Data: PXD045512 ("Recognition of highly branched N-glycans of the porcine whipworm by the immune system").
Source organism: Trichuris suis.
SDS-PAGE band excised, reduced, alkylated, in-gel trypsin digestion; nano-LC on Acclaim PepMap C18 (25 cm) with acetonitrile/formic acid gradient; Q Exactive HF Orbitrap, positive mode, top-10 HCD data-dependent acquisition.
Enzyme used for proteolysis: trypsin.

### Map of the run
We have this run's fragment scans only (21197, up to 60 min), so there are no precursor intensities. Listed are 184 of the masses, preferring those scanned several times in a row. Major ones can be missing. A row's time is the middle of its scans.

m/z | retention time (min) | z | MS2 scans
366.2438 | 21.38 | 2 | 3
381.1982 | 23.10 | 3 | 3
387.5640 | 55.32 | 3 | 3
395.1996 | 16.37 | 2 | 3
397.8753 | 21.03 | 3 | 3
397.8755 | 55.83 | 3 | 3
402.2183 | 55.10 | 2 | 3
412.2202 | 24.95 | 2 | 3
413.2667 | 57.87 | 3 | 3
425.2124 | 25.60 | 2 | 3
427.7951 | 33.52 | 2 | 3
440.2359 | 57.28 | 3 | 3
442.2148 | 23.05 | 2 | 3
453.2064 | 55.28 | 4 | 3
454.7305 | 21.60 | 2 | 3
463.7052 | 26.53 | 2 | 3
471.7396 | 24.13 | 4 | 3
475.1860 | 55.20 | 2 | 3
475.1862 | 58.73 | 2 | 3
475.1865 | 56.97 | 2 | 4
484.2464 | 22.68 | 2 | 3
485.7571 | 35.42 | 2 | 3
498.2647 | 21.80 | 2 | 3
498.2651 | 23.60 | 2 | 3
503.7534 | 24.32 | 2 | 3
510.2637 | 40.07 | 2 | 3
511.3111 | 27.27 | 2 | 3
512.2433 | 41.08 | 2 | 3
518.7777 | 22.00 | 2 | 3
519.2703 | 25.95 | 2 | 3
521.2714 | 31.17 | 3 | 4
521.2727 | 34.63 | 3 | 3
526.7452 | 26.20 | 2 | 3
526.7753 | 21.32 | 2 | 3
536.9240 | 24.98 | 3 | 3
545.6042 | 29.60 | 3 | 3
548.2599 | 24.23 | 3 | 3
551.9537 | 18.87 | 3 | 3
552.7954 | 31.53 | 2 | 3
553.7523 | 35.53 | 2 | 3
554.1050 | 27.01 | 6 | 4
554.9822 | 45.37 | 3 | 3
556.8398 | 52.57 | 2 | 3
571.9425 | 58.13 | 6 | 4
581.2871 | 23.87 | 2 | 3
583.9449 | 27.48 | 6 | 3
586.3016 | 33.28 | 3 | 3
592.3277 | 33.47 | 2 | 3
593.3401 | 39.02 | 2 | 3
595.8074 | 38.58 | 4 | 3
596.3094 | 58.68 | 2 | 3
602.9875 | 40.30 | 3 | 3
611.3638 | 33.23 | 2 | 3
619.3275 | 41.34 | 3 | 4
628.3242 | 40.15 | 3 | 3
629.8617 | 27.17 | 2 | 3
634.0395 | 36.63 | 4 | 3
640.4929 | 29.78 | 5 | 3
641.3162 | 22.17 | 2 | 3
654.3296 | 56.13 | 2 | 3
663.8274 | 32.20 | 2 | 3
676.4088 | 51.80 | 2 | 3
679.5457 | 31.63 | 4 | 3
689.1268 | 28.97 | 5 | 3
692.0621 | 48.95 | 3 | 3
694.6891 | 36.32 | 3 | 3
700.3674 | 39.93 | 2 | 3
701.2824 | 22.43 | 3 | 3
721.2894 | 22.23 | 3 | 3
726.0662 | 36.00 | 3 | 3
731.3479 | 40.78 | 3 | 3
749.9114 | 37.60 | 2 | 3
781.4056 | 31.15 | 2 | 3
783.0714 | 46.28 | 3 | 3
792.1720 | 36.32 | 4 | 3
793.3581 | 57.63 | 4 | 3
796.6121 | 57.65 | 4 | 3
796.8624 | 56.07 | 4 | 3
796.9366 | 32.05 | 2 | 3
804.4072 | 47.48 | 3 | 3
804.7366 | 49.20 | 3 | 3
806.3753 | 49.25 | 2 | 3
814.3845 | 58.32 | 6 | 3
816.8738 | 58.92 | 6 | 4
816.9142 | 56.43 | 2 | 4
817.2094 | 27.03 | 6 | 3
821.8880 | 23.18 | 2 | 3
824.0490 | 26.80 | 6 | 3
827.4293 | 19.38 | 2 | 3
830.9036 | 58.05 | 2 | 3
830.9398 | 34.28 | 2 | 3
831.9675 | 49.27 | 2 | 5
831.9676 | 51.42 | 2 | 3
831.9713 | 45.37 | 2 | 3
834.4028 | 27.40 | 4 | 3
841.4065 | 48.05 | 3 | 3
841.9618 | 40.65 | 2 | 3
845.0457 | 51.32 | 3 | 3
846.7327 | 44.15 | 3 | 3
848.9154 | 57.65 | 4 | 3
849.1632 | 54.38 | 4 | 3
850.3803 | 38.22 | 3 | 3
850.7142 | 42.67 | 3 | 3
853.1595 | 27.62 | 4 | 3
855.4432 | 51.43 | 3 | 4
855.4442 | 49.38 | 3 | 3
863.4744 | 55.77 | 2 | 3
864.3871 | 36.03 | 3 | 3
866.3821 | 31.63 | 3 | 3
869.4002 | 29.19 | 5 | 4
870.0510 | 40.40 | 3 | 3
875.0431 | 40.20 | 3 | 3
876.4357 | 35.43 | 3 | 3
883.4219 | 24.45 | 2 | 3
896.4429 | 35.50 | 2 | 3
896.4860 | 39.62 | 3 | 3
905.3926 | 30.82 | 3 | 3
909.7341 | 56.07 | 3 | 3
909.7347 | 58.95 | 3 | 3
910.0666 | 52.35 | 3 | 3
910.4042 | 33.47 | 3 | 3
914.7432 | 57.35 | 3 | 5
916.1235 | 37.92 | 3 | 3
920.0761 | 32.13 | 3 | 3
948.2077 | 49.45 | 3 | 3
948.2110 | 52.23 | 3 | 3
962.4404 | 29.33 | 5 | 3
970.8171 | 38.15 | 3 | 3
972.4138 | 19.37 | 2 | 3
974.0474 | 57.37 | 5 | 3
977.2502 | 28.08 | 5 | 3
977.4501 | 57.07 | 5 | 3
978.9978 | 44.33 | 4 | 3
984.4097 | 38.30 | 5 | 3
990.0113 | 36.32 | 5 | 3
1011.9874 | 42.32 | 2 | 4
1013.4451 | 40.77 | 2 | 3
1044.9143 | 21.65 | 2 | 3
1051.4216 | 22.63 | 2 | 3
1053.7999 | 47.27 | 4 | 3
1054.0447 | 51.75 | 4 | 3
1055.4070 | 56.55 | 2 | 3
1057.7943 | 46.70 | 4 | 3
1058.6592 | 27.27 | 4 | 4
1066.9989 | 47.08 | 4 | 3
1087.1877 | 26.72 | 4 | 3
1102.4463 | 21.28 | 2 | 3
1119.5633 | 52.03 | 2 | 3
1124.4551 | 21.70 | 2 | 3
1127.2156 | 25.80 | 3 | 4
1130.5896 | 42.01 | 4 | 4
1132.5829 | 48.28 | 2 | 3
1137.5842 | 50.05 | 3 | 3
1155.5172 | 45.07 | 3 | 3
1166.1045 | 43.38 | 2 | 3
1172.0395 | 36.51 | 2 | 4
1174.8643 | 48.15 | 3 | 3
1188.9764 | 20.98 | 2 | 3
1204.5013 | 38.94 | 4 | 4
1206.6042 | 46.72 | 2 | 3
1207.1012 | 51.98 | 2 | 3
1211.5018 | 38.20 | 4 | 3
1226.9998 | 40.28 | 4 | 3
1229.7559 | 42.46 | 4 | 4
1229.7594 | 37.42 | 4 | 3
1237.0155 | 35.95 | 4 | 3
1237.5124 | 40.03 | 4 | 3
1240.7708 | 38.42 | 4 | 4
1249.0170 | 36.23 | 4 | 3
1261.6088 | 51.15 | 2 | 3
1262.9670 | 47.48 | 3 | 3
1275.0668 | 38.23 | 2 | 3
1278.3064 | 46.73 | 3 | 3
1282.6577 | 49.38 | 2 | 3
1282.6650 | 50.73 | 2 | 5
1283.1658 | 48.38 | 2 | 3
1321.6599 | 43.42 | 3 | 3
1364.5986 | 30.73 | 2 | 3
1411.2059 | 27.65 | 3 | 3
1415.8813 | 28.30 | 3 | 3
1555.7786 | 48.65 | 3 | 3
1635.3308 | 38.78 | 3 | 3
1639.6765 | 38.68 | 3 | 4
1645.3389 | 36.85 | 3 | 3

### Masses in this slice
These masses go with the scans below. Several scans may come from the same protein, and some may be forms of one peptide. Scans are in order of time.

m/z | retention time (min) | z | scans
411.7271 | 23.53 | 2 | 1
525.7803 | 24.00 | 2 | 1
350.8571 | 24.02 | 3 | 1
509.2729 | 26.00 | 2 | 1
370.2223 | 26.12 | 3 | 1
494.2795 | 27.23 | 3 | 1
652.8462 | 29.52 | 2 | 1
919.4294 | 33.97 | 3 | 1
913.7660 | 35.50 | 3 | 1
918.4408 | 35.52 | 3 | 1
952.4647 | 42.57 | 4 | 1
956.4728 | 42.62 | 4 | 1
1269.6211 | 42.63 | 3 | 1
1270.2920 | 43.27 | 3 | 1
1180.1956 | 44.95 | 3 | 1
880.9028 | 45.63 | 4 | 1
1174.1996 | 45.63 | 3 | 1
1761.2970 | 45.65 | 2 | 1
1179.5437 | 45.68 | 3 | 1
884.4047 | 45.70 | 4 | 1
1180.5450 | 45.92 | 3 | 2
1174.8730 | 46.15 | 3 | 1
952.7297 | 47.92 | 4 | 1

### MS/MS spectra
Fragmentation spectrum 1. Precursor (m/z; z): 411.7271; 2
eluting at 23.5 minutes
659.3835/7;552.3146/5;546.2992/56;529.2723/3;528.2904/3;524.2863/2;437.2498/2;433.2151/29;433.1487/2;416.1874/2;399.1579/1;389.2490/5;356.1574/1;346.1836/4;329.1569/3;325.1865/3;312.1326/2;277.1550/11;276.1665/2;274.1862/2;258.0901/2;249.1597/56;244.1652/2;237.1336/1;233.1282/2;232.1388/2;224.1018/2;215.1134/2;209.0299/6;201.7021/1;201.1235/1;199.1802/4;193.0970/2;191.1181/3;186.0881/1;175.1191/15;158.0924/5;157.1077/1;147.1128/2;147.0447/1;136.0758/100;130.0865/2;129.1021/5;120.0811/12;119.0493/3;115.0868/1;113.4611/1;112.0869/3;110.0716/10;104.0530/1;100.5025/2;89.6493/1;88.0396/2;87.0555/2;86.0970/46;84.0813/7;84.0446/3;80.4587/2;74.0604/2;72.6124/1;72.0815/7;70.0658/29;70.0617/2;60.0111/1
Call: YLLSNGR (firm, 99%)
Protein: Adenosylhomocysteinase (M513_01073, A0A085MXD7)
Fragment matches: 175.1191 (y1+), 232.1388 (y2+), 346.1836 (y3+), 433.2151 (y4+), 546.2992 (y5+), 659.3835 (y6+), 277.1550 (b2+), 157.1077 (y1-H2O+), 158.0924 (y1-NH3+), 215.1134 (y2-NH3+), 329.1569 (y3-NH3+), 416.1874 (y4-NH3+), 528.2904 (y5-H2O+), 529.2723 (y5-NH3+), 249.1597 (a2+), 201.1235 (LS internal), 86.0970 (L/I immonium), 87.0555 (N immonium), 112.0869 (R-NH3 immonium), 136.0758 (Y immonium)

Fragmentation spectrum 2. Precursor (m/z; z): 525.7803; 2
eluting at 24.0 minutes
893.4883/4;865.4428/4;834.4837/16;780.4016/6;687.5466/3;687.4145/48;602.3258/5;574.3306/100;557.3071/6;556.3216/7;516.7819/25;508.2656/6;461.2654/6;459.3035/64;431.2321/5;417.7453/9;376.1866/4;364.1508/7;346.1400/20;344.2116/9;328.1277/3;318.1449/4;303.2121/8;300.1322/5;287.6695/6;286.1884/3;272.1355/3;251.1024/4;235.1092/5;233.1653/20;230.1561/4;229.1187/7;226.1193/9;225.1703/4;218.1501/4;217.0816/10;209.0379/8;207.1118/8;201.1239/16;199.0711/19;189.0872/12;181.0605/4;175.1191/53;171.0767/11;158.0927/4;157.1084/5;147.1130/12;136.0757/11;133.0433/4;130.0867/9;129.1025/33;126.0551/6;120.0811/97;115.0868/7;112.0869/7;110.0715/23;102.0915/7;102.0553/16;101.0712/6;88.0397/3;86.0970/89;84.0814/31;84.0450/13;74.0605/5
Call: ESFIDGVKR (firm, 99%)
Protein: Adenosylhomocysteinase (M513_01073, A0A085MXD7)
Fragment matches: 175.1191 (y1+), 303.2121 (y2+), 459.3035 (y4+), 230.1561 (y4++), 574.3306 (y5+), 287.6695 (y5++), 687.4145 (y6+), 344.2116 (y6++), 834.4837 (y7+), 417.7453 (y7++), 461.2654 (y8++), 217.0816 (b2+), 364.1508 (b3+), 157.1084 (y1-H2O+), 158.0927 (y1-NH3+), 286.1884 (y2-NH3+), 556.3216 (y5-H2O+), 557.3071 (y5-NH3+), 199.0711 (b2-H2O+), 346.1400 (b3-H2O+), 102.0553 (a1+), 189.0872 (a2+), 516.7819 (parent-H2O++), 201.1239 (ID-CO internal), 207.1118 (SF-CO internal), 229.1187 (ID internal), 235.1092 (SF internal), 376.1866 (FID internal), 84.0450 (E-H2O immonium), 84.0814 (K-NH3 immonium), 86.0970 (L/I immonium), 88.0397 (D immonium), 112.0869 (R-NH3 immonium), 120.0811 (F immonium)

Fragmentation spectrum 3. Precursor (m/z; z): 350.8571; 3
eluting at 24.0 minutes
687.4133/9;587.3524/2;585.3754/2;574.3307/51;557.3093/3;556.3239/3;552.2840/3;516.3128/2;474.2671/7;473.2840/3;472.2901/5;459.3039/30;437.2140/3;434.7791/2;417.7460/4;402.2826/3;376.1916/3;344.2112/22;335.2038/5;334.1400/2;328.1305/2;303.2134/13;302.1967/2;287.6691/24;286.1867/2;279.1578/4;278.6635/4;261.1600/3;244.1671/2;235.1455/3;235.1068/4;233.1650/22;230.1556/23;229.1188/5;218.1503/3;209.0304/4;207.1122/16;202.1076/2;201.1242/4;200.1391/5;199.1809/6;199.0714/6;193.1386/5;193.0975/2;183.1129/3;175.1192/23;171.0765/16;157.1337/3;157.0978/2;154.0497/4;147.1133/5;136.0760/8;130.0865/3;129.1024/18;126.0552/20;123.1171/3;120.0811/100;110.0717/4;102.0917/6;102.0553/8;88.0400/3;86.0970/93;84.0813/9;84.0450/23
Same neutral mass as scan 2, in a different charge state and at about the same time. The peaks in common include scan 2's y2+, y4+, y4++, y5+, y5++, y6+, y6++ and y7++.
Call: ESFIDGVKR (firm, 99%)
Protein: Adenosylhomocysteinase (M513_01073, A0A085MXD7)
Fragment matches: 175.1192 (y1+), 303.2134 (y2+), 402.2826 (y3+), 459.3039 (y4+), 230.1556 (y4++), 574.3307 (y5+), 287.6691 (y5++), 687.4133 (y6+), 344.2112 (y6++), 417.7460 (y7++), 286.1867 (y2-NH3+), 556.3239 (y5-H2O+), 557.3093 (y5-NH3+), 278.6635 (y5-H2O++), 279.1578 (y5-NH3++), 335.2038 (y6-H2O++), 199.0714 (b2-H2O+), 102.0553 (a1+), 129.1024 (GV-CO internal), 157.0978 (GV internal), 201.1242 (ID-CO internal), 207.1122 (SF-CO internal), 229.1188 (ID internal), 233.1650 (FI-CO internal), 235.1068 (SF internal), 261.1600 (FI internal), 84.0450 (E-H2O immonium), 84.0813 (K-NH3 immonium), 86.0970 (L/I immonium), 88.0400 (D immonium), 120.0811 (F immonium)

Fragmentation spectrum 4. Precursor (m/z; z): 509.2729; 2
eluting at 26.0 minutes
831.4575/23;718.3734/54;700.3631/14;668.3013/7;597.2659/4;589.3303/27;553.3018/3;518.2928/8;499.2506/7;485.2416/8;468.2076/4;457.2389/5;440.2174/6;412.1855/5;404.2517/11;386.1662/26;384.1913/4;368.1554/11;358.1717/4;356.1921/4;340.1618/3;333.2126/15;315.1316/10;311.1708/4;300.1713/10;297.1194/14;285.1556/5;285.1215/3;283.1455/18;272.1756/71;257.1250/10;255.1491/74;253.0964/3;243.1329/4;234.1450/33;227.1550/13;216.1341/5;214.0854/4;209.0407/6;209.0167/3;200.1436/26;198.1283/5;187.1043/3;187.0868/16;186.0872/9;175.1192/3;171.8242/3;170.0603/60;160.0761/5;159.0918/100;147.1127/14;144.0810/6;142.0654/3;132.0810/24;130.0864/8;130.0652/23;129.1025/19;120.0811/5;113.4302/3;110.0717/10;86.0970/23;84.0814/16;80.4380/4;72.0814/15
Call: WLEANAVSK (firm, 99%)
Protein: Adenosylhomocysteinase (M513_01073, A0A085MXD7)
Fragment matches: 147.1127 (y1+), 234.1450 (y2+), 333.2126 (y3+), 404.2517 (y4+), 518.2928 (y5+), 589.3303 (y6+), 718.3734 (y7+), 831.4575 (y8+), 300.1713 (b2+), 129.1025 (y1-H2O+), 130.0864 (y1-NH3+), 216.1341 (y2-H2O+), 700.3631 (y7-H2O+), 597.2659 (b5-NH3+), 668.3013 (b6-NH3+), 272.1756 (a2+), 186.0872 (AN internal), 243.1329 (LE internal), 257.1250 (ANA internal), 285.1556 (NAV internal), 297.1194 (EAN-H2O internal), 315.1316 (EAN internal), 356.1921 (ANAV internal), 386.1662 (EANA internal), 72.0814 (V immonium), 84.0814 (K-NH3 immonium), 86.0970 (L/I immonium), 159.0918 (W immonium)

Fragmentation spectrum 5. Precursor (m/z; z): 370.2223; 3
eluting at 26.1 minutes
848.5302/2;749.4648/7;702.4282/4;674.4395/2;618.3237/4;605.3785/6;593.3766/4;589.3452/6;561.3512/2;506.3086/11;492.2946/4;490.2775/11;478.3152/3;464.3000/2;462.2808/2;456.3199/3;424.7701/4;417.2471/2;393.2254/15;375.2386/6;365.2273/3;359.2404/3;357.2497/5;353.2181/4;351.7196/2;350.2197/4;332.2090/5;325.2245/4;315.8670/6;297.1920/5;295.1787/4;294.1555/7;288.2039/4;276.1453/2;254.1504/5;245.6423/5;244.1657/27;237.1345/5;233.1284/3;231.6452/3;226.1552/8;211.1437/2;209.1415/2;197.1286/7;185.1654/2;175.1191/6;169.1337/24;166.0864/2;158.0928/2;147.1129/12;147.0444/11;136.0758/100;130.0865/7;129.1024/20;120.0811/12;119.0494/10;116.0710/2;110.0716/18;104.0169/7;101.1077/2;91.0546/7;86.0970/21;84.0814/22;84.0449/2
Call: YPVGVHVLPK (firm, 99%)
Protein: Adenosylhomocysteinase (M513_01073, A0A085MXD7)
Fragment matches: 147.1129 (y1+), 244.1657 (y2+), 357.2497 (y3+), 456.3199 (y4+), 593.3766 (y5+), 297.1920 (y5++), 749.4648 (y7+), 375.2386 (y7++), 848.5302 (y8+), 424.7701 (y8++), 315.8670 (y9+++), 129.1024 (y1-H2O+), 130.0865 (y1-NH3+), 226.1552 (y2-H2O+), 233.1284 (a2+), 169.1337 (PV-CO internal), 197.1286 (PV internal), 209.1415 (VH-CO internal), 211.1437 (LP internal), 237.1345 (VH internal), 254.1504 (PVG internal), 294.1555 (GVH internal), 350.2197 (HVL internal), 353.2181 (PVGV internal), 393.2254 (VGVH internal), 490.2775 (PVGVH internal), 589.3452 (PVGVHV internal), 84.0814 (K-NH3 immonium), 86.0970 (L/I immonium), 101.1077 (K immonium), 110.0716 (H immonium), 136.0758 (Y immonium)

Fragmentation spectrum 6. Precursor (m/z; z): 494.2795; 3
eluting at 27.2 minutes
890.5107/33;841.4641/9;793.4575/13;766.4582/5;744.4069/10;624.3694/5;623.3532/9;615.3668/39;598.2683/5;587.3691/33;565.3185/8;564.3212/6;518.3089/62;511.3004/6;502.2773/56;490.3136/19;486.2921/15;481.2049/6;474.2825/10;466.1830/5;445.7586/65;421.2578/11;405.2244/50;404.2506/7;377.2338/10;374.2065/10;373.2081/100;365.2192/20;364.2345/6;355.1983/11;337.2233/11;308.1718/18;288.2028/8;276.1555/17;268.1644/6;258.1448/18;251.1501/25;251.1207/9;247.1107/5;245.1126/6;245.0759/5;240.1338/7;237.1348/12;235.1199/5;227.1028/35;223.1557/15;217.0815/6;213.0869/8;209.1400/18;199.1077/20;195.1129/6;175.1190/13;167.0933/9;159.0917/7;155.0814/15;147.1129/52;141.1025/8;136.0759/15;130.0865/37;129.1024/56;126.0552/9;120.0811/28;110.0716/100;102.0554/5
Call: KLDEEVAALHLNK isolated at M+1 (speculative, 30%) or KLLRAM[Oxidation]AYLEEK (speculative, 20%)
Protein: Adenosylhomocysteinase (M513_01073, A0A085MXD7), if the peptide is right
Fragment matches under the best match: 147.1129 (y1+), 511.3004 (y4+), 766.4582 (y7+), 129.1024 (y1-H2O+), 130.0865 (y1-NH3+), 235.1199 (b4-NH3++), 598.2683 (b5-NH3+), 102.0554 (E immonium), 110.0716 (H immonium)

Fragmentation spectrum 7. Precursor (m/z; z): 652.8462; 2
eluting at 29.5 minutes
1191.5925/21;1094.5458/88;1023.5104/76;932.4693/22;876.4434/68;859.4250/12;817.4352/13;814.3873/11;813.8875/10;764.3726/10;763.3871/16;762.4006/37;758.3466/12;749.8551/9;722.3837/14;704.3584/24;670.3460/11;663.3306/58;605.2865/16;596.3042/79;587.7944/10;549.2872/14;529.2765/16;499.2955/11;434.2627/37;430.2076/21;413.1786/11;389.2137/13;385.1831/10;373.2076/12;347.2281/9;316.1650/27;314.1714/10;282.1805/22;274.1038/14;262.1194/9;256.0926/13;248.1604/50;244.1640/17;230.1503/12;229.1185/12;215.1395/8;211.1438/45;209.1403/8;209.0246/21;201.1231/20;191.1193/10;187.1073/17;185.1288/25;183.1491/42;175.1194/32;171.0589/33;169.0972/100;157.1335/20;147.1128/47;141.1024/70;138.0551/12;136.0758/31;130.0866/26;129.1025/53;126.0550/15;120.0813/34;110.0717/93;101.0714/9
Call: IPAFNVNDSVTK (firm, 99%)
Protein: Adenosylhomocysteinase (M513_01073, A0A085MXD7)
Fragment matches: 147.1128 (y1+), 248.1604 (y2+), 347.2281 (y3+), 434.2627 (y4+), 549.2872 (y5+), 663.3306 (y6+), 762.4006 (y7+), 876.4434 (y8+), 1023.5104 (y9+), 1094.5458 (y10+), 1191.5925 (y11+), 596.3042 (y11++), 211.1438 (b2+), 282.1805 (b3+), 129.1025 (y1-H2O+), 130.0866 (y1-NH3+), 230.1503 (y2-H2O+), 430.2076 (y8-NH3++), 587.7944 (y11-NH3++), 183.1491 (a2+), 141.1024 (PA-CO internal), 169.0972 (PA internal), 187.1073 (SV internal), 201.1231 (VT internal), 262.1194 (FN internal), 316.1650 (PAF internal), 529.2765 (PAFNV internal), 120.0813 (F immonium)

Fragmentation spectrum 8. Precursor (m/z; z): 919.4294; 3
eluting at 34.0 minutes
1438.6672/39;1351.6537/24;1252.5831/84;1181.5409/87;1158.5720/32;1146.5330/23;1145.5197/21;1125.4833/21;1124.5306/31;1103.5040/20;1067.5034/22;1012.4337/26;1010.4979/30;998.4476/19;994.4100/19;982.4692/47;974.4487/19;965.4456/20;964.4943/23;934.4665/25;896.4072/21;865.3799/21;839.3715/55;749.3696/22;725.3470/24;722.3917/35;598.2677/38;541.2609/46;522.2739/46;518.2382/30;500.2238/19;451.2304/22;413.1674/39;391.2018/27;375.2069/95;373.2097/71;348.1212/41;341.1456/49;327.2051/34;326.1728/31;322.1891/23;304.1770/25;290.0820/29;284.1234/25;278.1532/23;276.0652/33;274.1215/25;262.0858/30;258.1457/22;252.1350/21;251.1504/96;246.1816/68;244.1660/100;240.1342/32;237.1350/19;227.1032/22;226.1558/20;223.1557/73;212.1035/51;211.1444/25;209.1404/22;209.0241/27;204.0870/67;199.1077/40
Call: HLAEM[Oxidation]PDDSIVC[Carbamidomethyl]NVGHFDVEIDVK isolated at M+1 (good, 85%)
Protein: Adenosylhomocysteinase (M513_01073, A0A085MXD7)
Fragment matches: 246.1816 (y2+), 964.4943 (y8+), 1158.5720 (y10+), 251.1504 (b2+), 322.1891 (b3+), 451.2304 (b4+), 598.2677 (b5+), 1125.4833 (b10+), 896.4072 (b16++), 304.1770 (b3-H2O+), 994.4100 (b9-H2O+), 223.1557 (a2+)

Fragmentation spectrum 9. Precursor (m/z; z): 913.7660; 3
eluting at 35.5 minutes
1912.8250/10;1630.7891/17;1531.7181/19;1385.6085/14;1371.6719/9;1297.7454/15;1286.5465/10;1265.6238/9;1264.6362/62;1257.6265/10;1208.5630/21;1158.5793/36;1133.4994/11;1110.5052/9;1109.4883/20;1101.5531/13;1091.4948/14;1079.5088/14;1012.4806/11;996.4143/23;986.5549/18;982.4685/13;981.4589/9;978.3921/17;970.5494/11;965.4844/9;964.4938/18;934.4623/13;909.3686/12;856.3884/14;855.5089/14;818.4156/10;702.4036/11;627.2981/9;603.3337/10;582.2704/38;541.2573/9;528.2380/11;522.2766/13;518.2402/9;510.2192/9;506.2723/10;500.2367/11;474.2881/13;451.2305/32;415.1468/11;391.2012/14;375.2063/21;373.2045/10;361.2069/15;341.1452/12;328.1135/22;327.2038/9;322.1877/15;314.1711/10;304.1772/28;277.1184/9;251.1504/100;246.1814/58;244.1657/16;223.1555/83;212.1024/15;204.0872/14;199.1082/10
Call: HLAEMPDDSIVC[Carbamidomethyl]NVGHFDVEIDVK (firm, 99%)
Protein: Adenosylhomocysteinase (M513_01073, A0A085MXD7)
Fragment matches: 246.1814 (y2+), 361.2069 (y3+), 474.2881 (y4+), 603.3337 (y5+), 702.4036 (y6+), 964.4938 (y8+), 1101.5531 (y9+), 1158.5793 (y10+), 1531.7181 (y13+), 1630.7891 (y14+), 1079.5088 (y19++), 251.1504 (b2+), 322.1877 (b3+), 451.2305 (b4+), 582.2704 (b5+), 909.3686 (b8+), 996.4143 (b9+), 1109.4883 (b10+), 1208.5630 (b11+), 1133.4994 (b20++), 304.1772 (b3-H2O+), 978.3921 (b9-H2O+), 223.1555 (a2+), 314.1711 (LAE internal), 328.1135 (PDD internal), 415.1468 (PDDS internal), 627.2981 (PDDSIV internal)

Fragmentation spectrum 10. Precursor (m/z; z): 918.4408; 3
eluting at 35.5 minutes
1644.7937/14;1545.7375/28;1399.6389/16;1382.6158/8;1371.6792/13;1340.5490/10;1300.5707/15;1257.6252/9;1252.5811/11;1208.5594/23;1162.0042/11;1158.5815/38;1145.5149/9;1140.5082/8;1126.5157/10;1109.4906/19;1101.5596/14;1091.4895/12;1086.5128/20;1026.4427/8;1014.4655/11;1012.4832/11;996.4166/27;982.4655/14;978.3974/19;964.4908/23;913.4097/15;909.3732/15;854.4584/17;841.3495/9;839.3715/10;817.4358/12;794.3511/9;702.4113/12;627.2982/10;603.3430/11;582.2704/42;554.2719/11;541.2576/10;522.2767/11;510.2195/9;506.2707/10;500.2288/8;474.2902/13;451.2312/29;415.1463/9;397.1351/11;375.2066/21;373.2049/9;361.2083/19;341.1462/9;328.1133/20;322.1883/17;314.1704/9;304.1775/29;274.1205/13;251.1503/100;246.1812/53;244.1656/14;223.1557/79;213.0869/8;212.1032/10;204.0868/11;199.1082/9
Against scan 9, this peptide measures about 14.02 Da heavier. Shared peaks include that scan's y2+, y3+, y4+, y5+, y6+, y8+, y9+ and y10+. Shifted by that mass, divided by the ion's charge: scan 9's b20++ to 1140.5082, y13+ to 1545.7375, y14+ to 1644.7937, y19++ to 1086.5128.
Call: HLAEMPDDSIVC[Propionamide]NVGHFDVEIDVK (good, 90%)
Protein: Adenosylhomocysteinase (M513_01073, A0A085MXD7)
Fragment matches: 246.1812 (y2+), 361.2083 (y3+), 474.2902 (y4+), 603.3430 (y5+), 702.4113 (y6+), 817.4358 (y7+), 964.4908 (y8+), 1101.5596 (y9+), 1158.5815 (y10+), 1257.6252 (y11+), 1371.6792 (y12+), 1545.7375 (y13+), 1644.7937 (y14+), 1086.5128 (y19++), 251.1503 (b2+), 322.1883 (b3+), 451.2312 (b4+), 582.2704 (b5+), 794.3511 (b7+), 909.3732 (b8+), 996.4166 (b9+), 1109.4906 (b10+), 1208.5594 (b11+), 1382.6158 (b12+), 1026.4427 (b18++), 1140.5082 (b20++), 304.1775 (b3-H2O+), 978.3974 (b9-H2O+), 1091.4895 (b10-H2O+), 223.1557 (a2+), 554.2719 (a5+), 213.0869 (PD internal), 274.1205 (VC[Propionamide] internal), 314.1704 (LAE internal), 328.1133 (PDD internal), 415.1463 (PDDS internal), 627.2982 (PDDSIV internal)

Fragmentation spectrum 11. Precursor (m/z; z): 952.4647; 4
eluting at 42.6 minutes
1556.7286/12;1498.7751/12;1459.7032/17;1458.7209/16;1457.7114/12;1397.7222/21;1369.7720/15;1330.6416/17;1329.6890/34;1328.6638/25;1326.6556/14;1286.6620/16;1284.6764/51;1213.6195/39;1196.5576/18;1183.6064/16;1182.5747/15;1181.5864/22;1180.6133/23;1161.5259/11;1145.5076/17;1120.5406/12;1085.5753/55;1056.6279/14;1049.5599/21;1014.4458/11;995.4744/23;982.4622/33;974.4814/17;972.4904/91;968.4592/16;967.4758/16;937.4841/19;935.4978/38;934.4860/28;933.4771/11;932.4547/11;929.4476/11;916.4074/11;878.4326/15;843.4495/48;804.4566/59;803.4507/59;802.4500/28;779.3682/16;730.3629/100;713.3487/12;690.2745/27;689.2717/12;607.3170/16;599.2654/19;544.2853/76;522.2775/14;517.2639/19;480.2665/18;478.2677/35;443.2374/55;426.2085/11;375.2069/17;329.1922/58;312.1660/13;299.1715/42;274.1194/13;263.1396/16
Call: LANLGC[Carbamidomethyl]ATGHPSFVMSTSFSNQTLAQIELWTNPGR isolated at M+1 (tentative, 55%) or LANLGC[Carbamidomethyl]ATGHPSFVMSTSFSN[Deamidated]QTLAQIELWTNPGR (speculative, 25%) or LANLGC[Carbamidomethyl]ATGHPSFVMSTSFSNQ[Deamidated]TLAQIELWTNPGR (speculative, 5%)
Protein: Adenosylhomocysteinase (M513_01073, A0A085MXD7)
Fragment matches under the best match: 329.1922 (y3+), 443.2374 (y4+), 544.2853 (y5+), 730.3629 (y6+), 843.4495 (y7+), 972.4904 (y8+), 1085.5753 (y9+), 1213.6195 (y10+), 607.3170 (y10++), 1284.6764 (y11+), 299.1715 (b3+), 995.4744 (b10+), 713.3487 (b14++), 1556.7286 (b15+), 312.1660 (y3-NH3+), 426.2085 (y4-NH3+), 1182.5747 (y21-NH3++), 1145.5076 (b22-H2O++), 1196.5576 (b23-NH3++), 967.4758 (a10+)

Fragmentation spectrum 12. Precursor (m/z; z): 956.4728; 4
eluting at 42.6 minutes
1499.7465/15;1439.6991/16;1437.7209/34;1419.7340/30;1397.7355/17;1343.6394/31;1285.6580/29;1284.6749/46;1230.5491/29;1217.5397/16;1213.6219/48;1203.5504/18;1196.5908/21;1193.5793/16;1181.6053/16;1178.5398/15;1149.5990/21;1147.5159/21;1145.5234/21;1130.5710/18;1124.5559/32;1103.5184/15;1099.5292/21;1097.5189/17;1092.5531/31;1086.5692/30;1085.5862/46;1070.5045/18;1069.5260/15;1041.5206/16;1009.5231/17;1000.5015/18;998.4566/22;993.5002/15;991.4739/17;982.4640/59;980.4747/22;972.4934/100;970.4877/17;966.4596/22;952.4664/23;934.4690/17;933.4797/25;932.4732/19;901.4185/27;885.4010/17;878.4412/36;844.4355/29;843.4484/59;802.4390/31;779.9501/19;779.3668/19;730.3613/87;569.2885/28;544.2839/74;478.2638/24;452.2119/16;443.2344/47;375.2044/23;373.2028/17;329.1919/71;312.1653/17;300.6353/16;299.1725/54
Call: LANLGC[Carbamidomethyl]ATGHPSFVM[Oxidation]STSFSNQTLAQIELWTNPGR isolated at M+1 (fair, 75%) or LANLGC[Carbamidomethyl]ATGHPSFVM[Oxidation]STSFSN[Deamidated]QTLAQIELWTNPGR (speculative, 5%)
Protein: Adenosylhomocysteinase (M513_01073, A0A085MXD7), if the peptide is right
Fragment matches under the best match: 329.1919 (y3+), 443.2344 (y4+), 544.2839 (y5+), 730.3613 (y6+), 843.4484 (y7+), 972.4934 (y8+), 1085.5862 (y9+), 1213.6219 (y10+), 1284.6749 (y11+), 1397.7355 (y12+), 1041.5206 (y28+++), 299.1725 (b3+), 312.1653 (y3-NH3+), 1196.5908 (y10-NH3+)

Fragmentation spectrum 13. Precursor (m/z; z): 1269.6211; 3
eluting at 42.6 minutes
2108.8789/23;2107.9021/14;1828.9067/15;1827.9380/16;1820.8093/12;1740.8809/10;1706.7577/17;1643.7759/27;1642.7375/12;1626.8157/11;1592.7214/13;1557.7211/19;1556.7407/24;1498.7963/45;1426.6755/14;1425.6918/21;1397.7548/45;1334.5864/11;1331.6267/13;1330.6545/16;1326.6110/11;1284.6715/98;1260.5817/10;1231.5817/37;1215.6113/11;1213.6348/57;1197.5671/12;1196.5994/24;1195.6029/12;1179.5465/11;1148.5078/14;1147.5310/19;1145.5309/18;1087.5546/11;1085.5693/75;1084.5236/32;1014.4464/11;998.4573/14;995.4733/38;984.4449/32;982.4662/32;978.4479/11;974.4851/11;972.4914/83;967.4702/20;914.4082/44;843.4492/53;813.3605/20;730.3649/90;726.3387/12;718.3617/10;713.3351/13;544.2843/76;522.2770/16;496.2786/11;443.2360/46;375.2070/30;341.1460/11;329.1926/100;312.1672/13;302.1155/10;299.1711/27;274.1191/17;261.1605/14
Call: LANLGC[Carbamidomethyl]ATGHPSFVMSTSFSNQTLAQIELWTNPGR isolated at M+1 (firm, 98%)
Protein: Adenosylhomocysteinase (M513_01073, A0A085MXD7)
Fragment matches: 329.1926 (y3+), 443.2360 (y4+), 544.2843 (y5+), 730.3649 (y6+), 843.4492 (y7+), 972.4914 (y8+), 1085.5693 (y9+), 1213.6348 (y10+), 1284.6715 (y11+), 1397.7548 (y12+), 1498.7963 (y13+), 1827.9380 (y16+), 299.1711 (b3+), 995.4733 (b10+), 1179.5465 (b12+), 1425.6918 (b14+), 1556.7407 (b15+), 1643.7759 (b16+), 312.1672 (y3-NH3+), 713.3351 (y6-NH3+), 1196.5994 (y10-NH3+), 978.4479 (b10-NH3+), 1145.5309 (b22-H2O++)

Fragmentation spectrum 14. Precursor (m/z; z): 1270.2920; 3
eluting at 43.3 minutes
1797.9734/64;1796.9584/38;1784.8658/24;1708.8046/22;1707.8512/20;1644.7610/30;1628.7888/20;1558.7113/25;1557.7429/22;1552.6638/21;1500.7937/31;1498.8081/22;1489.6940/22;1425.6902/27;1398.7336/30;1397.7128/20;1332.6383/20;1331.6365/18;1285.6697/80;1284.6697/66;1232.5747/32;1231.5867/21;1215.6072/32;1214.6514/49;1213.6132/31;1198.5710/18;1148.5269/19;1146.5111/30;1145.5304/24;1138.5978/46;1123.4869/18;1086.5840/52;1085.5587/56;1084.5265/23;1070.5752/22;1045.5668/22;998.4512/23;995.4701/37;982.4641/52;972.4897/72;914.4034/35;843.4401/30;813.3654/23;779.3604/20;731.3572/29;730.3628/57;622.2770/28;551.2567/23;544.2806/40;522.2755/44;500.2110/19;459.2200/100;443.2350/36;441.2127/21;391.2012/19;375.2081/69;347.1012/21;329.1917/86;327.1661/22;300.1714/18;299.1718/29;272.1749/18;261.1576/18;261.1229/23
Call: LANLGC[Carbamidomethyl]ATGHPSFVMSTSFSNQTLAQIELWTNPGR isolated at M+3 (fair, 80%) or LANLGC[Carbamidomethyl]ATGHPSFVMSTSFSN[Deamidated]QTLAQIELWTNPGR isolated at M+2 (speculative, 5%)
Protein: Adenosylhomocysteinase (M513_01073, A0A085MXD7)
Fragment matches under the best match: 329.1917 (y3+), 443.2350 (y4+), 544.2806 (y5+), 730.3628 (y6+), 843.4401 (y7+), 972.4897 (y8+), 1085.5587 (y9+), 1213.6132 (y10+), 1284.6697 (y11+), 1498.8081 (y13+), 299.1718 (b3+), 995.4701 (b10+), 1425.6902 (b14+), 1231.5867 (y22-H2O++), 1145.5304 (b22-H2O++), 1285.6697 (y11+ 13C)

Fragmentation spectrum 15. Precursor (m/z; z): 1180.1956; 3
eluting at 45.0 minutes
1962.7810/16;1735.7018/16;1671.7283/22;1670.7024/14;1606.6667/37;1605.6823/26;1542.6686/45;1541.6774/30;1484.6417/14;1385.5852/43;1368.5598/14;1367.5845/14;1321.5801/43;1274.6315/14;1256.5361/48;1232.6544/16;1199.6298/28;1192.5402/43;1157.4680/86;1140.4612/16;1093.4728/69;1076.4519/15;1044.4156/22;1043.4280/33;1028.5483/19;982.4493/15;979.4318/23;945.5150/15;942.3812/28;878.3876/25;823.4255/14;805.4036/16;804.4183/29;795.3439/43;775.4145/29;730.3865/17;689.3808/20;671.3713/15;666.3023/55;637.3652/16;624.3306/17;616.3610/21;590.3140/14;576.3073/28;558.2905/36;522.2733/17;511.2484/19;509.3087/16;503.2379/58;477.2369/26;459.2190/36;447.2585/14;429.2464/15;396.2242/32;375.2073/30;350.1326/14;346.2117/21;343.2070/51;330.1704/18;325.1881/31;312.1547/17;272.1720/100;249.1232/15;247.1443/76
Call: VFVTEIDPINALQ[Deamidated]AC[Carbamidomethyl]MEGYEVNTM[Oxidation]EYC[Carbamidomethyl]APR isolated at M+1 (tentative, 60%) or VFVTEIDPINALQAC[Carbamidomethyl]MEGYEVNTM[Oxidation]EYC[Carbamidomethyl]APR isolated at M+2 (speculative, 20%) or VFVTEIDPIN[Deamidated]ALQAC[Carbamidomethyl]MEGYEVNTM[Oxidation]EYC[Carbamidomethyl]APR isolated at M+1 (speculative, 10%)
Protein: Adenosylhomocysteinase (M513_01073, A0A085MXD7)
Fragment matches under the best match: 272.1720 (y2+), 343.2070 (y3+), 503.2379 (y4+), 666.3023 (y5+), 795.3439 (y6+), 942.3812 (y7+), 1043.4280 (y8+), 1157.4680 (y9+), 1256.5361 (y10+), 1385.5852 (y11+), 1605.6823 (y13+), 1367.5845 (y23++), 247.1443 (b2+), 346.2117 (b3+), 447.2585 (b4+), 576.3073 (b5+), 689.3808 (b6+), 804.4183 (b7+), 1199.6298 (b11+), 878.3876 (y7-CH4SO+), 979.4318 (y8-CH4SO+), 1093.4728 (y9-CH4SO+), 1192.5402 (y10-CH4SO+), 1321.5801 (y11-CH4SO+), 1368.5598 (y11-NH3+), 1484.6417 (y12-CH4SO+), 1541.6774 (y13-CH4SO+), 1670.7024 (y14-CH4SO+), 429.2464 (b4-H2O+), 558.2905 (b5-H2O+), 671.3713 (b6-H2O+), 325.1881 (PIN internal), 350.1326 (EGY internal), 396.2242 (PINA internal), 477.2369 (FVTE internal), 509.3087 (PINAL internal), 1542.6686 (y13-CH4SO+ 13C)

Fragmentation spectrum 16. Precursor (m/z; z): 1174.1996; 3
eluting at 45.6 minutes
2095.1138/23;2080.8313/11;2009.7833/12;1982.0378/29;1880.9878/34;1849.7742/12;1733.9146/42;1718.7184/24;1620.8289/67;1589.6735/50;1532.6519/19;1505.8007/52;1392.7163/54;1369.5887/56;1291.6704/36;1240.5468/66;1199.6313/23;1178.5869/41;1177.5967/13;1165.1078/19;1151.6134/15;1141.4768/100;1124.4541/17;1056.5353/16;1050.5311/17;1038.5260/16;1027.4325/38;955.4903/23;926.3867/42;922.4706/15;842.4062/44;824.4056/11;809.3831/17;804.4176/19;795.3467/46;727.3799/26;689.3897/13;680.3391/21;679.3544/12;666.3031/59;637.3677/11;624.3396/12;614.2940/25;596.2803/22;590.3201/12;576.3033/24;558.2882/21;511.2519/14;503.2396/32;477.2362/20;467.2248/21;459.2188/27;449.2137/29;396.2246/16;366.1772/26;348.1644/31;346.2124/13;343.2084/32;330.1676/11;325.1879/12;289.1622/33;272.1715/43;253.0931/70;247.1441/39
Call: VFVTEIDPINALQAC[Carbamidomethyl]MEGYEVNTMEYC[Carbamidomethyl]APR (firm, 99%)
Protein: Adenosylhomocysteinase (M513_01073, A0A085MXD7)
Fragment matches: 272.1715 (y2+), 343.2084 (y3+), 503.2396 (y4+), 666.3031 (y5+), 795.3467 (y6+), 926.3867 (y7+), 1027.4325 (y8+), 1141.4768 (y9+), 1240.5468 (y10+), 1369.5887 (y11+), 1532.6519 (y12+), 1589.6735 (y13+), 1718.7184 (y14+), 2009.7833 (y16+), 2080.8313 (y17+), 247.1441 (b2+), 346.2124 (b3+), 576.3033 (b5+), 689.3897 (b6+), 804.4176 (b7+), 1199.6313 (b11+), 1124.4541 (y9-NH3+), 558.2882 (b5-H2O+), 325.1879 (PIN internal), 330.1676 (VTE internal), 396.2246 (PINA internal), 477.2362 (FVTE internal), 637.3677 (PINALQ internal)

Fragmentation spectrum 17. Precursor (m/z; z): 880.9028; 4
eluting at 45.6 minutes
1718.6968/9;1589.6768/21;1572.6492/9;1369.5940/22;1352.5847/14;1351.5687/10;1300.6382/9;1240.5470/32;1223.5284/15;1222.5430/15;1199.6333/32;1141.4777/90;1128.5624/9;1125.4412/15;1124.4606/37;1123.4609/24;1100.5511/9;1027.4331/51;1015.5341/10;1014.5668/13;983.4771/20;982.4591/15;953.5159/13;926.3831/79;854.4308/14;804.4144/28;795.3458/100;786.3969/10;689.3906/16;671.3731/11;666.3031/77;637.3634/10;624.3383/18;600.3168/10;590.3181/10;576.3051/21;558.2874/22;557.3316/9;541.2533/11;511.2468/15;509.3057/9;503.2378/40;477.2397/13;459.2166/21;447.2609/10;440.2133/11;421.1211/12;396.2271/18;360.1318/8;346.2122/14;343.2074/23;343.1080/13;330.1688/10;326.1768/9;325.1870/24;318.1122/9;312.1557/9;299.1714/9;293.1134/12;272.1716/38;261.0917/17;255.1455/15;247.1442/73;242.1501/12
The same neutral mass as scan 16, in a different charge state and at about the same time. Shared peaks include that scan's y5+, y6+, y7+, y8+, y9+, y10+, y11+ and y13+.
Call: VFVTEIDPINALQAC[Carbamidomethyl]MEGYEVNTMEYC[Carbamidomethyl]APR (firm, 99%)
Protein: Adenosylhomocysteinase (M513_01073, A0A085MXD7)
Fragment matches: 272.1716 (y2+), 343.2074 (y3+), 503.2378 (y4+), 666.3031 (y5+), 795.3458 (y6+), 926.3831 (y7+), 1027.4331 (y8+), 1141.4777 (y9+), 1240.5470 (y10+), 1369.5940 (y11+), 1589.6768 (y13+), 247.1442 (b2+), 346.2122 (b3+), 447.2609 (b4+), 576.3051 (b5+), 689.3906 (b6+), 804.4144 (b7+), 1199.6333 (b11+), 255.1455 (y2-NH3+), 1123.4609 (y9-H2O+), 1124.4606 (y9-NH3+), 1222.5430 (y10-H2O+), 1223.5284 (y10-NH3+), 1351.5687 (y11-H2O+), 1572.6492 (y13-NH3+), 558.2874 (b5-H2O+), 671.3731 (b6-H2O+), 786.3969 (b7-H2O+), 242.1501 (LQ internal), 261.0917 (ME internal), 293.1134 (YE internal), 299.1714 (INA internal), 312.1557 (VTE-H2O internal), 318.1122 (MEG internal), 325.1870 (PIN internal), 330.1688 (VTE internal), 360.1318 (QAC[Carbamidomethyl] internal), 396.2271 (PINA internal), 421.1211 (C[Carbamidomethyl]ME internal), 440.2133 (DPIN internal), 509.3057 (PINAL internal), 637.3634 (PINALQ internal)

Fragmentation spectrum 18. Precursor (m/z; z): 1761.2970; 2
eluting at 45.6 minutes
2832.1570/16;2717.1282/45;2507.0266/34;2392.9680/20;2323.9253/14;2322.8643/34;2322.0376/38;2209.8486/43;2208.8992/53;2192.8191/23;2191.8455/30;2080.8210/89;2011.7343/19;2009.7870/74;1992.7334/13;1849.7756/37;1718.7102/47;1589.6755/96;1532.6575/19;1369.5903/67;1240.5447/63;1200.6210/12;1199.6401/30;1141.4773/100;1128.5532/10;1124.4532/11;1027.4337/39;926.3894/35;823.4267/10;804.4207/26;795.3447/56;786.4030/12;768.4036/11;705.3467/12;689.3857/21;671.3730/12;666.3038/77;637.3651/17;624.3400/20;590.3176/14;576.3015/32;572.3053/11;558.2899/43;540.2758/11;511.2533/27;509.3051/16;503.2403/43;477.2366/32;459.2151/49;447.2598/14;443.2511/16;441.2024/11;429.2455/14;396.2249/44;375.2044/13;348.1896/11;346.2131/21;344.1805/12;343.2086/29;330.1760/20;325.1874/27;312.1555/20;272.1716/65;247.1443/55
Call: VFVTEIDPINALQAC[Carbamidomethyl]MEGYEVNTMEYC[Carbamidomethyl]APR isolated at M+1 (good, 85%) or VFVTEIDPIN[Deamidated]ALQAC[Carbamidomethyl]MEGYEVNTMEYC[Carbamidomethyl]APR (speculative, 10%)
Protein: Adenosylhomocysteinase (M513_01073, A0A085MXD7)
Fragment matches under the best match: 272.1716 (y2+), 343.2086 (y3+), 503.2403 (y4+), 666.3038 (y5+), 795.3447 (y6+), 926.3894 (y7+), 1027.4337 (y8+), 1141.4773 (y9+), 1240.5447 (y10+), 1369.5903 (y11+), 1532.6575 (y12+), 1589.6755 (y13+), 1718.7102 (y14+), 2009.7870 (y16+), 2080.8210 (y17+), 2208.8992 (y18+), 2507.0266 (y21+), 247.1443 (b2+), 346.2131 (b3+), 447.2598 (b4+), 576.3015 (b5+), 689.3857 (b6+), 804.4207 (b7+), 1199.6401 (b11+), 1124.4532 (y9-NH3+), 2191.8455 (y18-NH3+), 429.2455 (b4-H2O+), 558.2899 (b5-H2O+), 671.3730 (b6-H2O+), 786.4030 (b7-H2O+), 325.1874 (PIN internal), 344.1805 (TEI internal), 348.1896 (FVT internal), 396.2249 (PINA internal), 443.2511 (VTEI internal), 477.2366 (FVTE internal), 509.3051 (PINAL internal), 637.3651 (PINALQ internal)

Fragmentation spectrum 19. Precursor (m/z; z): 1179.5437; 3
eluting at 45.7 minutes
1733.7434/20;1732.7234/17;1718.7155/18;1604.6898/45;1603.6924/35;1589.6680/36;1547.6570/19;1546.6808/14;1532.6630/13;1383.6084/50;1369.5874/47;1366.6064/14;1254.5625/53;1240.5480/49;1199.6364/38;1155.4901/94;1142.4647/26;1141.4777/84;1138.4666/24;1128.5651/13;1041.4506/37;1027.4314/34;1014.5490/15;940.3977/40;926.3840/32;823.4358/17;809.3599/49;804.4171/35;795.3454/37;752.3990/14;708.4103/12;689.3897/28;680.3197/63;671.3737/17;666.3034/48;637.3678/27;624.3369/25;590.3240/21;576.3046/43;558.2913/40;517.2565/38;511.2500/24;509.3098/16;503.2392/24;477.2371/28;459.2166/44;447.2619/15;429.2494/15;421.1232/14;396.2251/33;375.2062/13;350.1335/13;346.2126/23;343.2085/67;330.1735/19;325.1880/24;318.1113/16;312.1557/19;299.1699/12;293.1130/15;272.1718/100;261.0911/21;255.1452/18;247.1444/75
Compared with scan 17, the neutral mass is about 16.03 Da heavier. The peaks in common include that scan's y5+, y6+, y7+, y8+, y9+, y10+, y11+ and y13+.
Call: VFVTEIDPINALQAC[Carbamidomethyl]M[Oxidation]EGYEVNTMEYC[Carbamidomethyl]APR (good, 90%)
Protein: Adenosylhomocysteinase (M513_01073, A0A085MXD7)
Fragment matches: 272.1718 (y2+), 343.2085 (y3+), 503.2392 (y4+), 666.3034 (y5+), 795.3454 (y6+), 926.3840 (y7+), 1027.4314 (y8+), 1141.4777 (y9+), 1240.5480 (y10+), 1369.5874 (y11+), 1532.6630 (y12+), 1589.6680 (y13+), 1718.7155 (y14+), 247.1444 (b2+), 346.2126 (b3+), 447.2619 (b4+), 576.3046 (b5+), 689.3897 (b6+), 804.4171 (b7+), 1014.5490 (b9+), 1199.6364 (b11+), 255.1452 (y2-NH3+), 429.2494 (b4-H2O+), 558.2913 (b5-H2O+), 671.3737 (b6-H2O+), 261.0911 (ME internal), 293.1130 (YE internal), 299.1699 (INA internal), 325.1880 (PIN internal), 350.1335 (EGY internal), 396.2251 (PINA internal), 477.2371 (FVTE internal), 509.3098 (PINAL internal), 637.3678 (PINALQ internal)

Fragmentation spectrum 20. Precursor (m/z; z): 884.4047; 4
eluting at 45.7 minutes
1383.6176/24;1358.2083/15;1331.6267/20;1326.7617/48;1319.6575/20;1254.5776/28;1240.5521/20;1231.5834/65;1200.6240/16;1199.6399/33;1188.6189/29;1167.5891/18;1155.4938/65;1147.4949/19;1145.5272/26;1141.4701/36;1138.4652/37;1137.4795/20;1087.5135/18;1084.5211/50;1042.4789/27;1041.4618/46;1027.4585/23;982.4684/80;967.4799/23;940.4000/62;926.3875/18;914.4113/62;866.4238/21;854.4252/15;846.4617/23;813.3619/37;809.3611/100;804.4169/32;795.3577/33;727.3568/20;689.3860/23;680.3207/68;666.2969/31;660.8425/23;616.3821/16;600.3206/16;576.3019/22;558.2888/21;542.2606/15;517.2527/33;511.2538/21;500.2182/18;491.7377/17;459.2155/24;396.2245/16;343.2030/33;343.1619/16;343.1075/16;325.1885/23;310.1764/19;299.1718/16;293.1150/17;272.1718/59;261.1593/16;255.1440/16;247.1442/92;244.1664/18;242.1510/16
Compared with scan 17, the neutral mass is about 14.01 Da heavier. The peaks in common include that scan's b2+, b5+, b6+, b7+, b11+, y2+ and y3+. Shifted by that mass: scan 17's y4+ to 517.2527, y5+ to 680.3207, y6+ to 809.3611, y7+ to 940.4000, y8+ to 1041.4618.
Call: VFVTEIDPINALQAC[Carbamidomethyl]MEGYEVNTMEYC[Propionamide]APR (good, 90%)
Protein: Adenosylhomocysteinase (M513_01073, A0A085MXD7)
Fragment matches: 272.1718 (y2+), 343.2030 (y3+), 517.2527 (y4+), 680.3207 (y5+), 809.3611 (y6+), 940.4000 (y7+), 1041.4618 (y8+), 1155.4938 (y9+), 1254.5776 (y10+), 1383.6176 (y11+), 247.1442 (b2+), 576.3019 (b5+), 689.3860 (b6+), 804.4169 (b7+), 1199.6399 (b11+), 255.1440 (y2-NH3+), 1137.4795 (y9-H2O+), 1138.4652 (y9-NH3+), 558.2888 (b5-H2O+), 242.1510 (LQ internal), 293.1150 (YE internal), 299.1718 (INA internal), 325.1885 (PIN internal), 343.1619 (EVN internal), 396.2245 (PINA internal)

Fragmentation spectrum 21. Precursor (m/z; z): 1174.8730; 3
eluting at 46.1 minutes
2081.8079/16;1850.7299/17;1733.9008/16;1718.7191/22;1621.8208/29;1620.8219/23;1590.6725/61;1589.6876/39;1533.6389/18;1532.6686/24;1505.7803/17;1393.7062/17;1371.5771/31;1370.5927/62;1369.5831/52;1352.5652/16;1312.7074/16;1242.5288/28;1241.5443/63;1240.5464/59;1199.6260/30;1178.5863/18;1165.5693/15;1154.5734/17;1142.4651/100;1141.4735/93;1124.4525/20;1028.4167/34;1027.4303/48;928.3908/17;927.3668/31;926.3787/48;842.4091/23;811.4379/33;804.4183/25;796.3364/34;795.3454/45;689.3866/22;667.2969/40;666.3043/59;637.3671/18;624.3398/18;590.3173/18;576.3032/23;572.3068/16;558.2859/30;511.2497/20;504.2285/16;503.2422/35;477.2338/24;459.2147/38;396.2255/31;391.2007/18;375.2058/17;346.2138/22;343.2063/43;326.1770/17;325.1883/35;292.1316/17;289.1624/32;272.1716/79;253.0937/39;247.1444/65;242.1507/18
Call: VFVTEIDPINALQAC[Carbamidomethyl]MEGYEVNTMEYC[Carbamidomethyl]APR isolated at M+2 (good, 95%)
Protein: Adenosylhomocysteinase (M513_01073, A0A085MXD7)
Fragment matches: 272.1716 (y2+), 343.2063 (y3+), 503.2422 (y4+), 666.3043 (y5+), 795.3454 (y6+), 926.3787 (y7+), 1027.4303 (y8+), 1141.4735 (y9+), 1240.5464 (y10+), 1369.5831 (y11+), 1532.6686 (y12+), 1589.6876 (y13+), 1718.7191 (y14+), 247.1444 (b2+), 346.2138 (b3+), 576.3032 (b5+), 689.3866 (b6+), 804.4183 (b7+), 1199.6260 (b11+), 1312.7074 (b12+), 326.1770 (y3-NH3+), 1124.4525 (y9-NH3+), 1352.5652 (y11-NH3+), 558.2859 (b5-H2O+), 242.1507 (LQ internal), 325.1883 (PIN internal), 396.2255 (PINA internal), 477.2338 (FVTE internal), 637.3671 (PINALQ internal), 1241.5443 (y10+ 13C), 1370.5927 (y11+ 13C)

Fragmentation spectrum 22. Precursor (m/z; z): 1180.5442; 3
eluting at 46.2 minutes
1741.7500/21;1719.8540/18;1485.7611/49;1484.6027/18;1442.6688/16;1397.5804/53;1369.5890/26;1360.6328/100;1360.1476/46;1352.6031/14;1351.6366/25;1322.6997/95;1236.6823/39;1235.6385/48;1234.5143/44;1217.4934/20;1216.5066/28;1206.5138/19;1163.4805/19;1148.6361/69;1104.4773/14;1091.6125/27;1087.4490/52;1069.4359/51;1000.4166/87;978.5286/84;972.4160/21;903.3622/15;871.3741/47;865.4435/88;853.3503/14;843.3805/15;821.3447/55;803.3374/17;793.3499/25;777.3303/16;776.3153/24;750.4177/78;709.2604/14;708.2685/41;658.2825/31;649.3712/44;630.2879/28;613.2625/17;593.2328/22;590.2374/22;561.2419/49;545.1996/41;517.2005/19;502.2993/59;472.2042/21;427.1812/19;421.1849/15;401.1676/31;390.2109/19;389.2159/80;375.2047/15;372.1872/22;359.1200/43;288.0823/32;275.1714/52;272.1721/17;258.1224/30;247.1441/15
Call: VFVTEIDPINALQAC[Carbamidomethyl]M[Oxidation]EGYEVNTMEYC[Carbamidomethyl]APR isolated at M+3 (speculative, 25%)
Protein: Adenosylhomocysteinase (M513_01073, A0A085MXD7), if the peptide is right
Fragment matches: 272.1721 (y2+), 1369.5890 (y11+), 247.1441 (b2+), 777.3303 (y6-H2O+)

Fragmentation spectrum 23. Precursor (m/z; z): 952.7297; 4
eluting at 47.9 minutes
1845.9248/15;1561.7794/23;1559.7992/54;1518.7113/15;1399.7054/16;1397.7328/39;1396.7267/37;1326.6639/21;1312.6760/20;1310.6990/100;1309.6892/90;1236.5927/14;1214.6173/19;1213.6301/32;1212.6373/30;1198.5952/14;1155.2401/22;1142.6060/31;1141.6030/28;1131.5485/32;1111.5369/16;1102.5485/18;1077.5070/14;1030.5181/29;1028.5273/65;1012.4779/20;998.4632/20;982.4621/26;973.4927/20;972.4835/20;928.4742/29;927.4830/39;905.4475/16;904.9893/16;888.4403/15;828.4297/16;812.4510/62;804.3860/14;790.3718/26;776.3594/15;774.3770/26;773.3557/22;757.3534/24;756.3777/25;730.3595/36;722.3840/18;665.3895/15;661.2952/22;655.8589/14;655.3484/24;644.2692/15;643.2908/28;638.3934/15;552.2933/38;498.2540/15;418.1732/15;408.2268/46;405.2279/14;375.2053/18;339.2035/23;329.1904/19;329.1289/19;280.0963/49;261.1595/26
Call: LANLGC[Carbamidomethyl]ATGHPSFVMSTSFSNQTLAQIELWTNPGR isolated at M+2 (tentative, 45%) or LANLGC[Carbamidomethyl]ATGHPSFVMSTSFSN[Deamidated]QTLAQIELWTNPGR isolated at M+1 (speculative, 5%) or LAN[Deamidated]LGC[Carbamidomethyl]ATGHPSFVMSTSFSNQTLAQIELWTNPGR isolated at M+1 (speculative, 5%)
Protein: Adenosylhomocysteinase (M513_01073, A0A085MXD7), if the peptide is right
Fragment matches under the best match: 329.1904 (y3+), 730.3595 (y6+), 972.4835 (y8+), 1213.6301 (y10+), 1397.7328 (y12+), 905.4475 (y16-H2O++), 973.4927 (y8+ 13C)

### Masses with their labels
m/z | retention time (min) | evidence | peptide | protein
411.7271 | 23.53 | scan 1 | YLLSNGR | Adenosylhomocysteinase (A0A085MXD7)
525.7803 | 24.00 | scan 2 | ESFIDGVKR | Adenosylhomocysteinase (A0A085MXD7)
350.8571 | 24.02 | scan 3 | ESFIDGVKR | Adenosylhomocysteinase (A0A085MXD7)
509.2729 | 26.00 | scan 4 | WLEANAVSK | Adenosylhomocysteinase (A0A085MXD7)
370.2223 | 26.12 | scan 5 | YPVGVHVLPK | Adenosylhomocysteinase (A0A085MXD7)
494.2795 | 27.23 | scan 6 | KLDEEVAALHLNK isolated at M+1 (only a guess) | Adenosylhomocysteinase (A0A085MXD7), if the peptide is right
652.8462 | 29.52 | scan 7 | IPAFNVNDSVTK | Adenosylhomocysteinase (A0A085MXD7)
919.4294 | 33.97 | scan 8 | HLAEM[Oxidation]PDDSIVC[Carbamidomethyl]NVGHFDVEIDVK isolated at M+1 | Adenosylhomocysteinase (A0A085MXD7)
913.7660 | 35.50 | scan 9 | HLAEMPDDSIVC[Carbamidomethyl]NVGHFDVEIDVK | Adenosylhomocysteinase (A0A085MXD7)
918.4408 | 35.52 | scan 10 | HLAEMPDDSIVC[Propionamide]NVGHFDVEIDVK | Adenosylhomocysteinase (A0A085MXD7)
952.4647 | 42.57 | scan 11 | LANLGC[Carbamidomethyl]ATGHPSFVMSTSFSNQTLAQIELWTNPGR isolated at M+1 (uncertain) | Adenosylhomocysteinase (A0A085MXD7)
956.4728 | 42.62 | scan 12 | LANLGC[Carbamidomethyl]ATGHPSFVM[Oxidation]STSFSNQTLAQIELWTNPGR isolated at M+1 (uncertain) | Adenosylhomocysteinase (A0A085MXD7), if the peptide is right
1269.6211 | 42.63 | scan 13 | LANLGC[Carbamidomethyl]ATGHPSFVMSTSFSNQTLAQIELWTNPGR isolated at M+1 | Adenosylhomocysteinase (A0A085MXD7)
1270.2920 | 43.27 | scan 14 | LANLGC[Carbamidomethyl]ATGHPSFVMSTSFSNQTLAQIELWTNPGR isolated at M+3 (uncertain) | Adenosylhomocysteinase (A0A085MXD7)
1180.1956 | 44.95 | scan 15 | VFVTEIDPINALQ[Deamidated]AC[Carbamidomethyl]MEGYEVNTM[Oxidation]EYC[Carbamidomethyl]APR isolated at M+1 (uncertain) | Adenosylhomocysteinase (A0A085MXD7)
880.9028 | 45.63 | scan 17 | VFVTEIDPINALQAC[Carbamidomethyl]MEGYEVNTMEYC[Carbamidomethyl]APR | Adenosylhomocysteinase (A0A085MXD7)
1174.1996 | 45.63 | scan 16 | VFVTEIDPINALQAC[Carbamidomethyl]MEGYEVNTMEYC[Carbamidomethyl]APR | Adenosylhomocysteinase (A0A085MXD7)
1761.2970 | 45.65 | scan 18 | VFVTEIDPINALQAC[Carbamidomethyl]MEGYEVNTMEYC[Carbamidomethyl]APR isolated at M+1 | Adenosylhomocysteinase (A0A085MXD7)
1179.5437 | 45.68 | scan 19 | VFVTEIDPINALQAC[Carbamidomethyl]M[Oxidation]EGYEVNTMEYC[Carbamidomethyl]APR | Adenosylhomocysteinase (A0A085MXD7)
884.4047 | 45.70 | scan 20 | VFVTEIDPINALQAC[Carbamidomethyl]MEGYEVNTMEYC[Propionamide]APR | Adenosylhomocysteinase (A0A085MXD7)
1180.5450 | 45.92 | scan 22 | VFVTEIDPINALQAC[Carbamidomethyl]M[Oxidation]EGYEVNTMEYC[Carbamidomethyl]APR isolated at M+3 (only a guess) | Adenosylhomocysteinase (A0A085MXD7), if the peptide is right
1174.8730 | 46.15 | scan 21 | VFVTEIDPINALQAC[Carbamidomethyl]MEGYEVNTMEYC[Carbamidomethyl]APR isolated at M+2 | Adenosylhomocysteinase (A0A085MXD7)
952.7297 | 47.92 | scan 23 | LANLGC[Carbamidomethyl]ATGHPSFVMSTSFSNQTLAQIELWTNPGR isolated at M+2 (only a guess) | Adenosylhomocysteinase (A0A085MXD7), if the peptide is right

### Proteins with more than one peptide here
- Scans 1, 2, 3, 4, 5, 7, 8, 9, 10, 11, 13, 14, 15, 16, 17, 18, 19, 20 and 21: 8 peptides of Adenosylhomocysteinase (M513_01073, A0A085MXD7). These scans cover residues 222-233, 244-252, 286-315, 333-365, 375-381 and 391-435 of its 479 residues. Scans 6, 12, 22 and 23 may belong here too.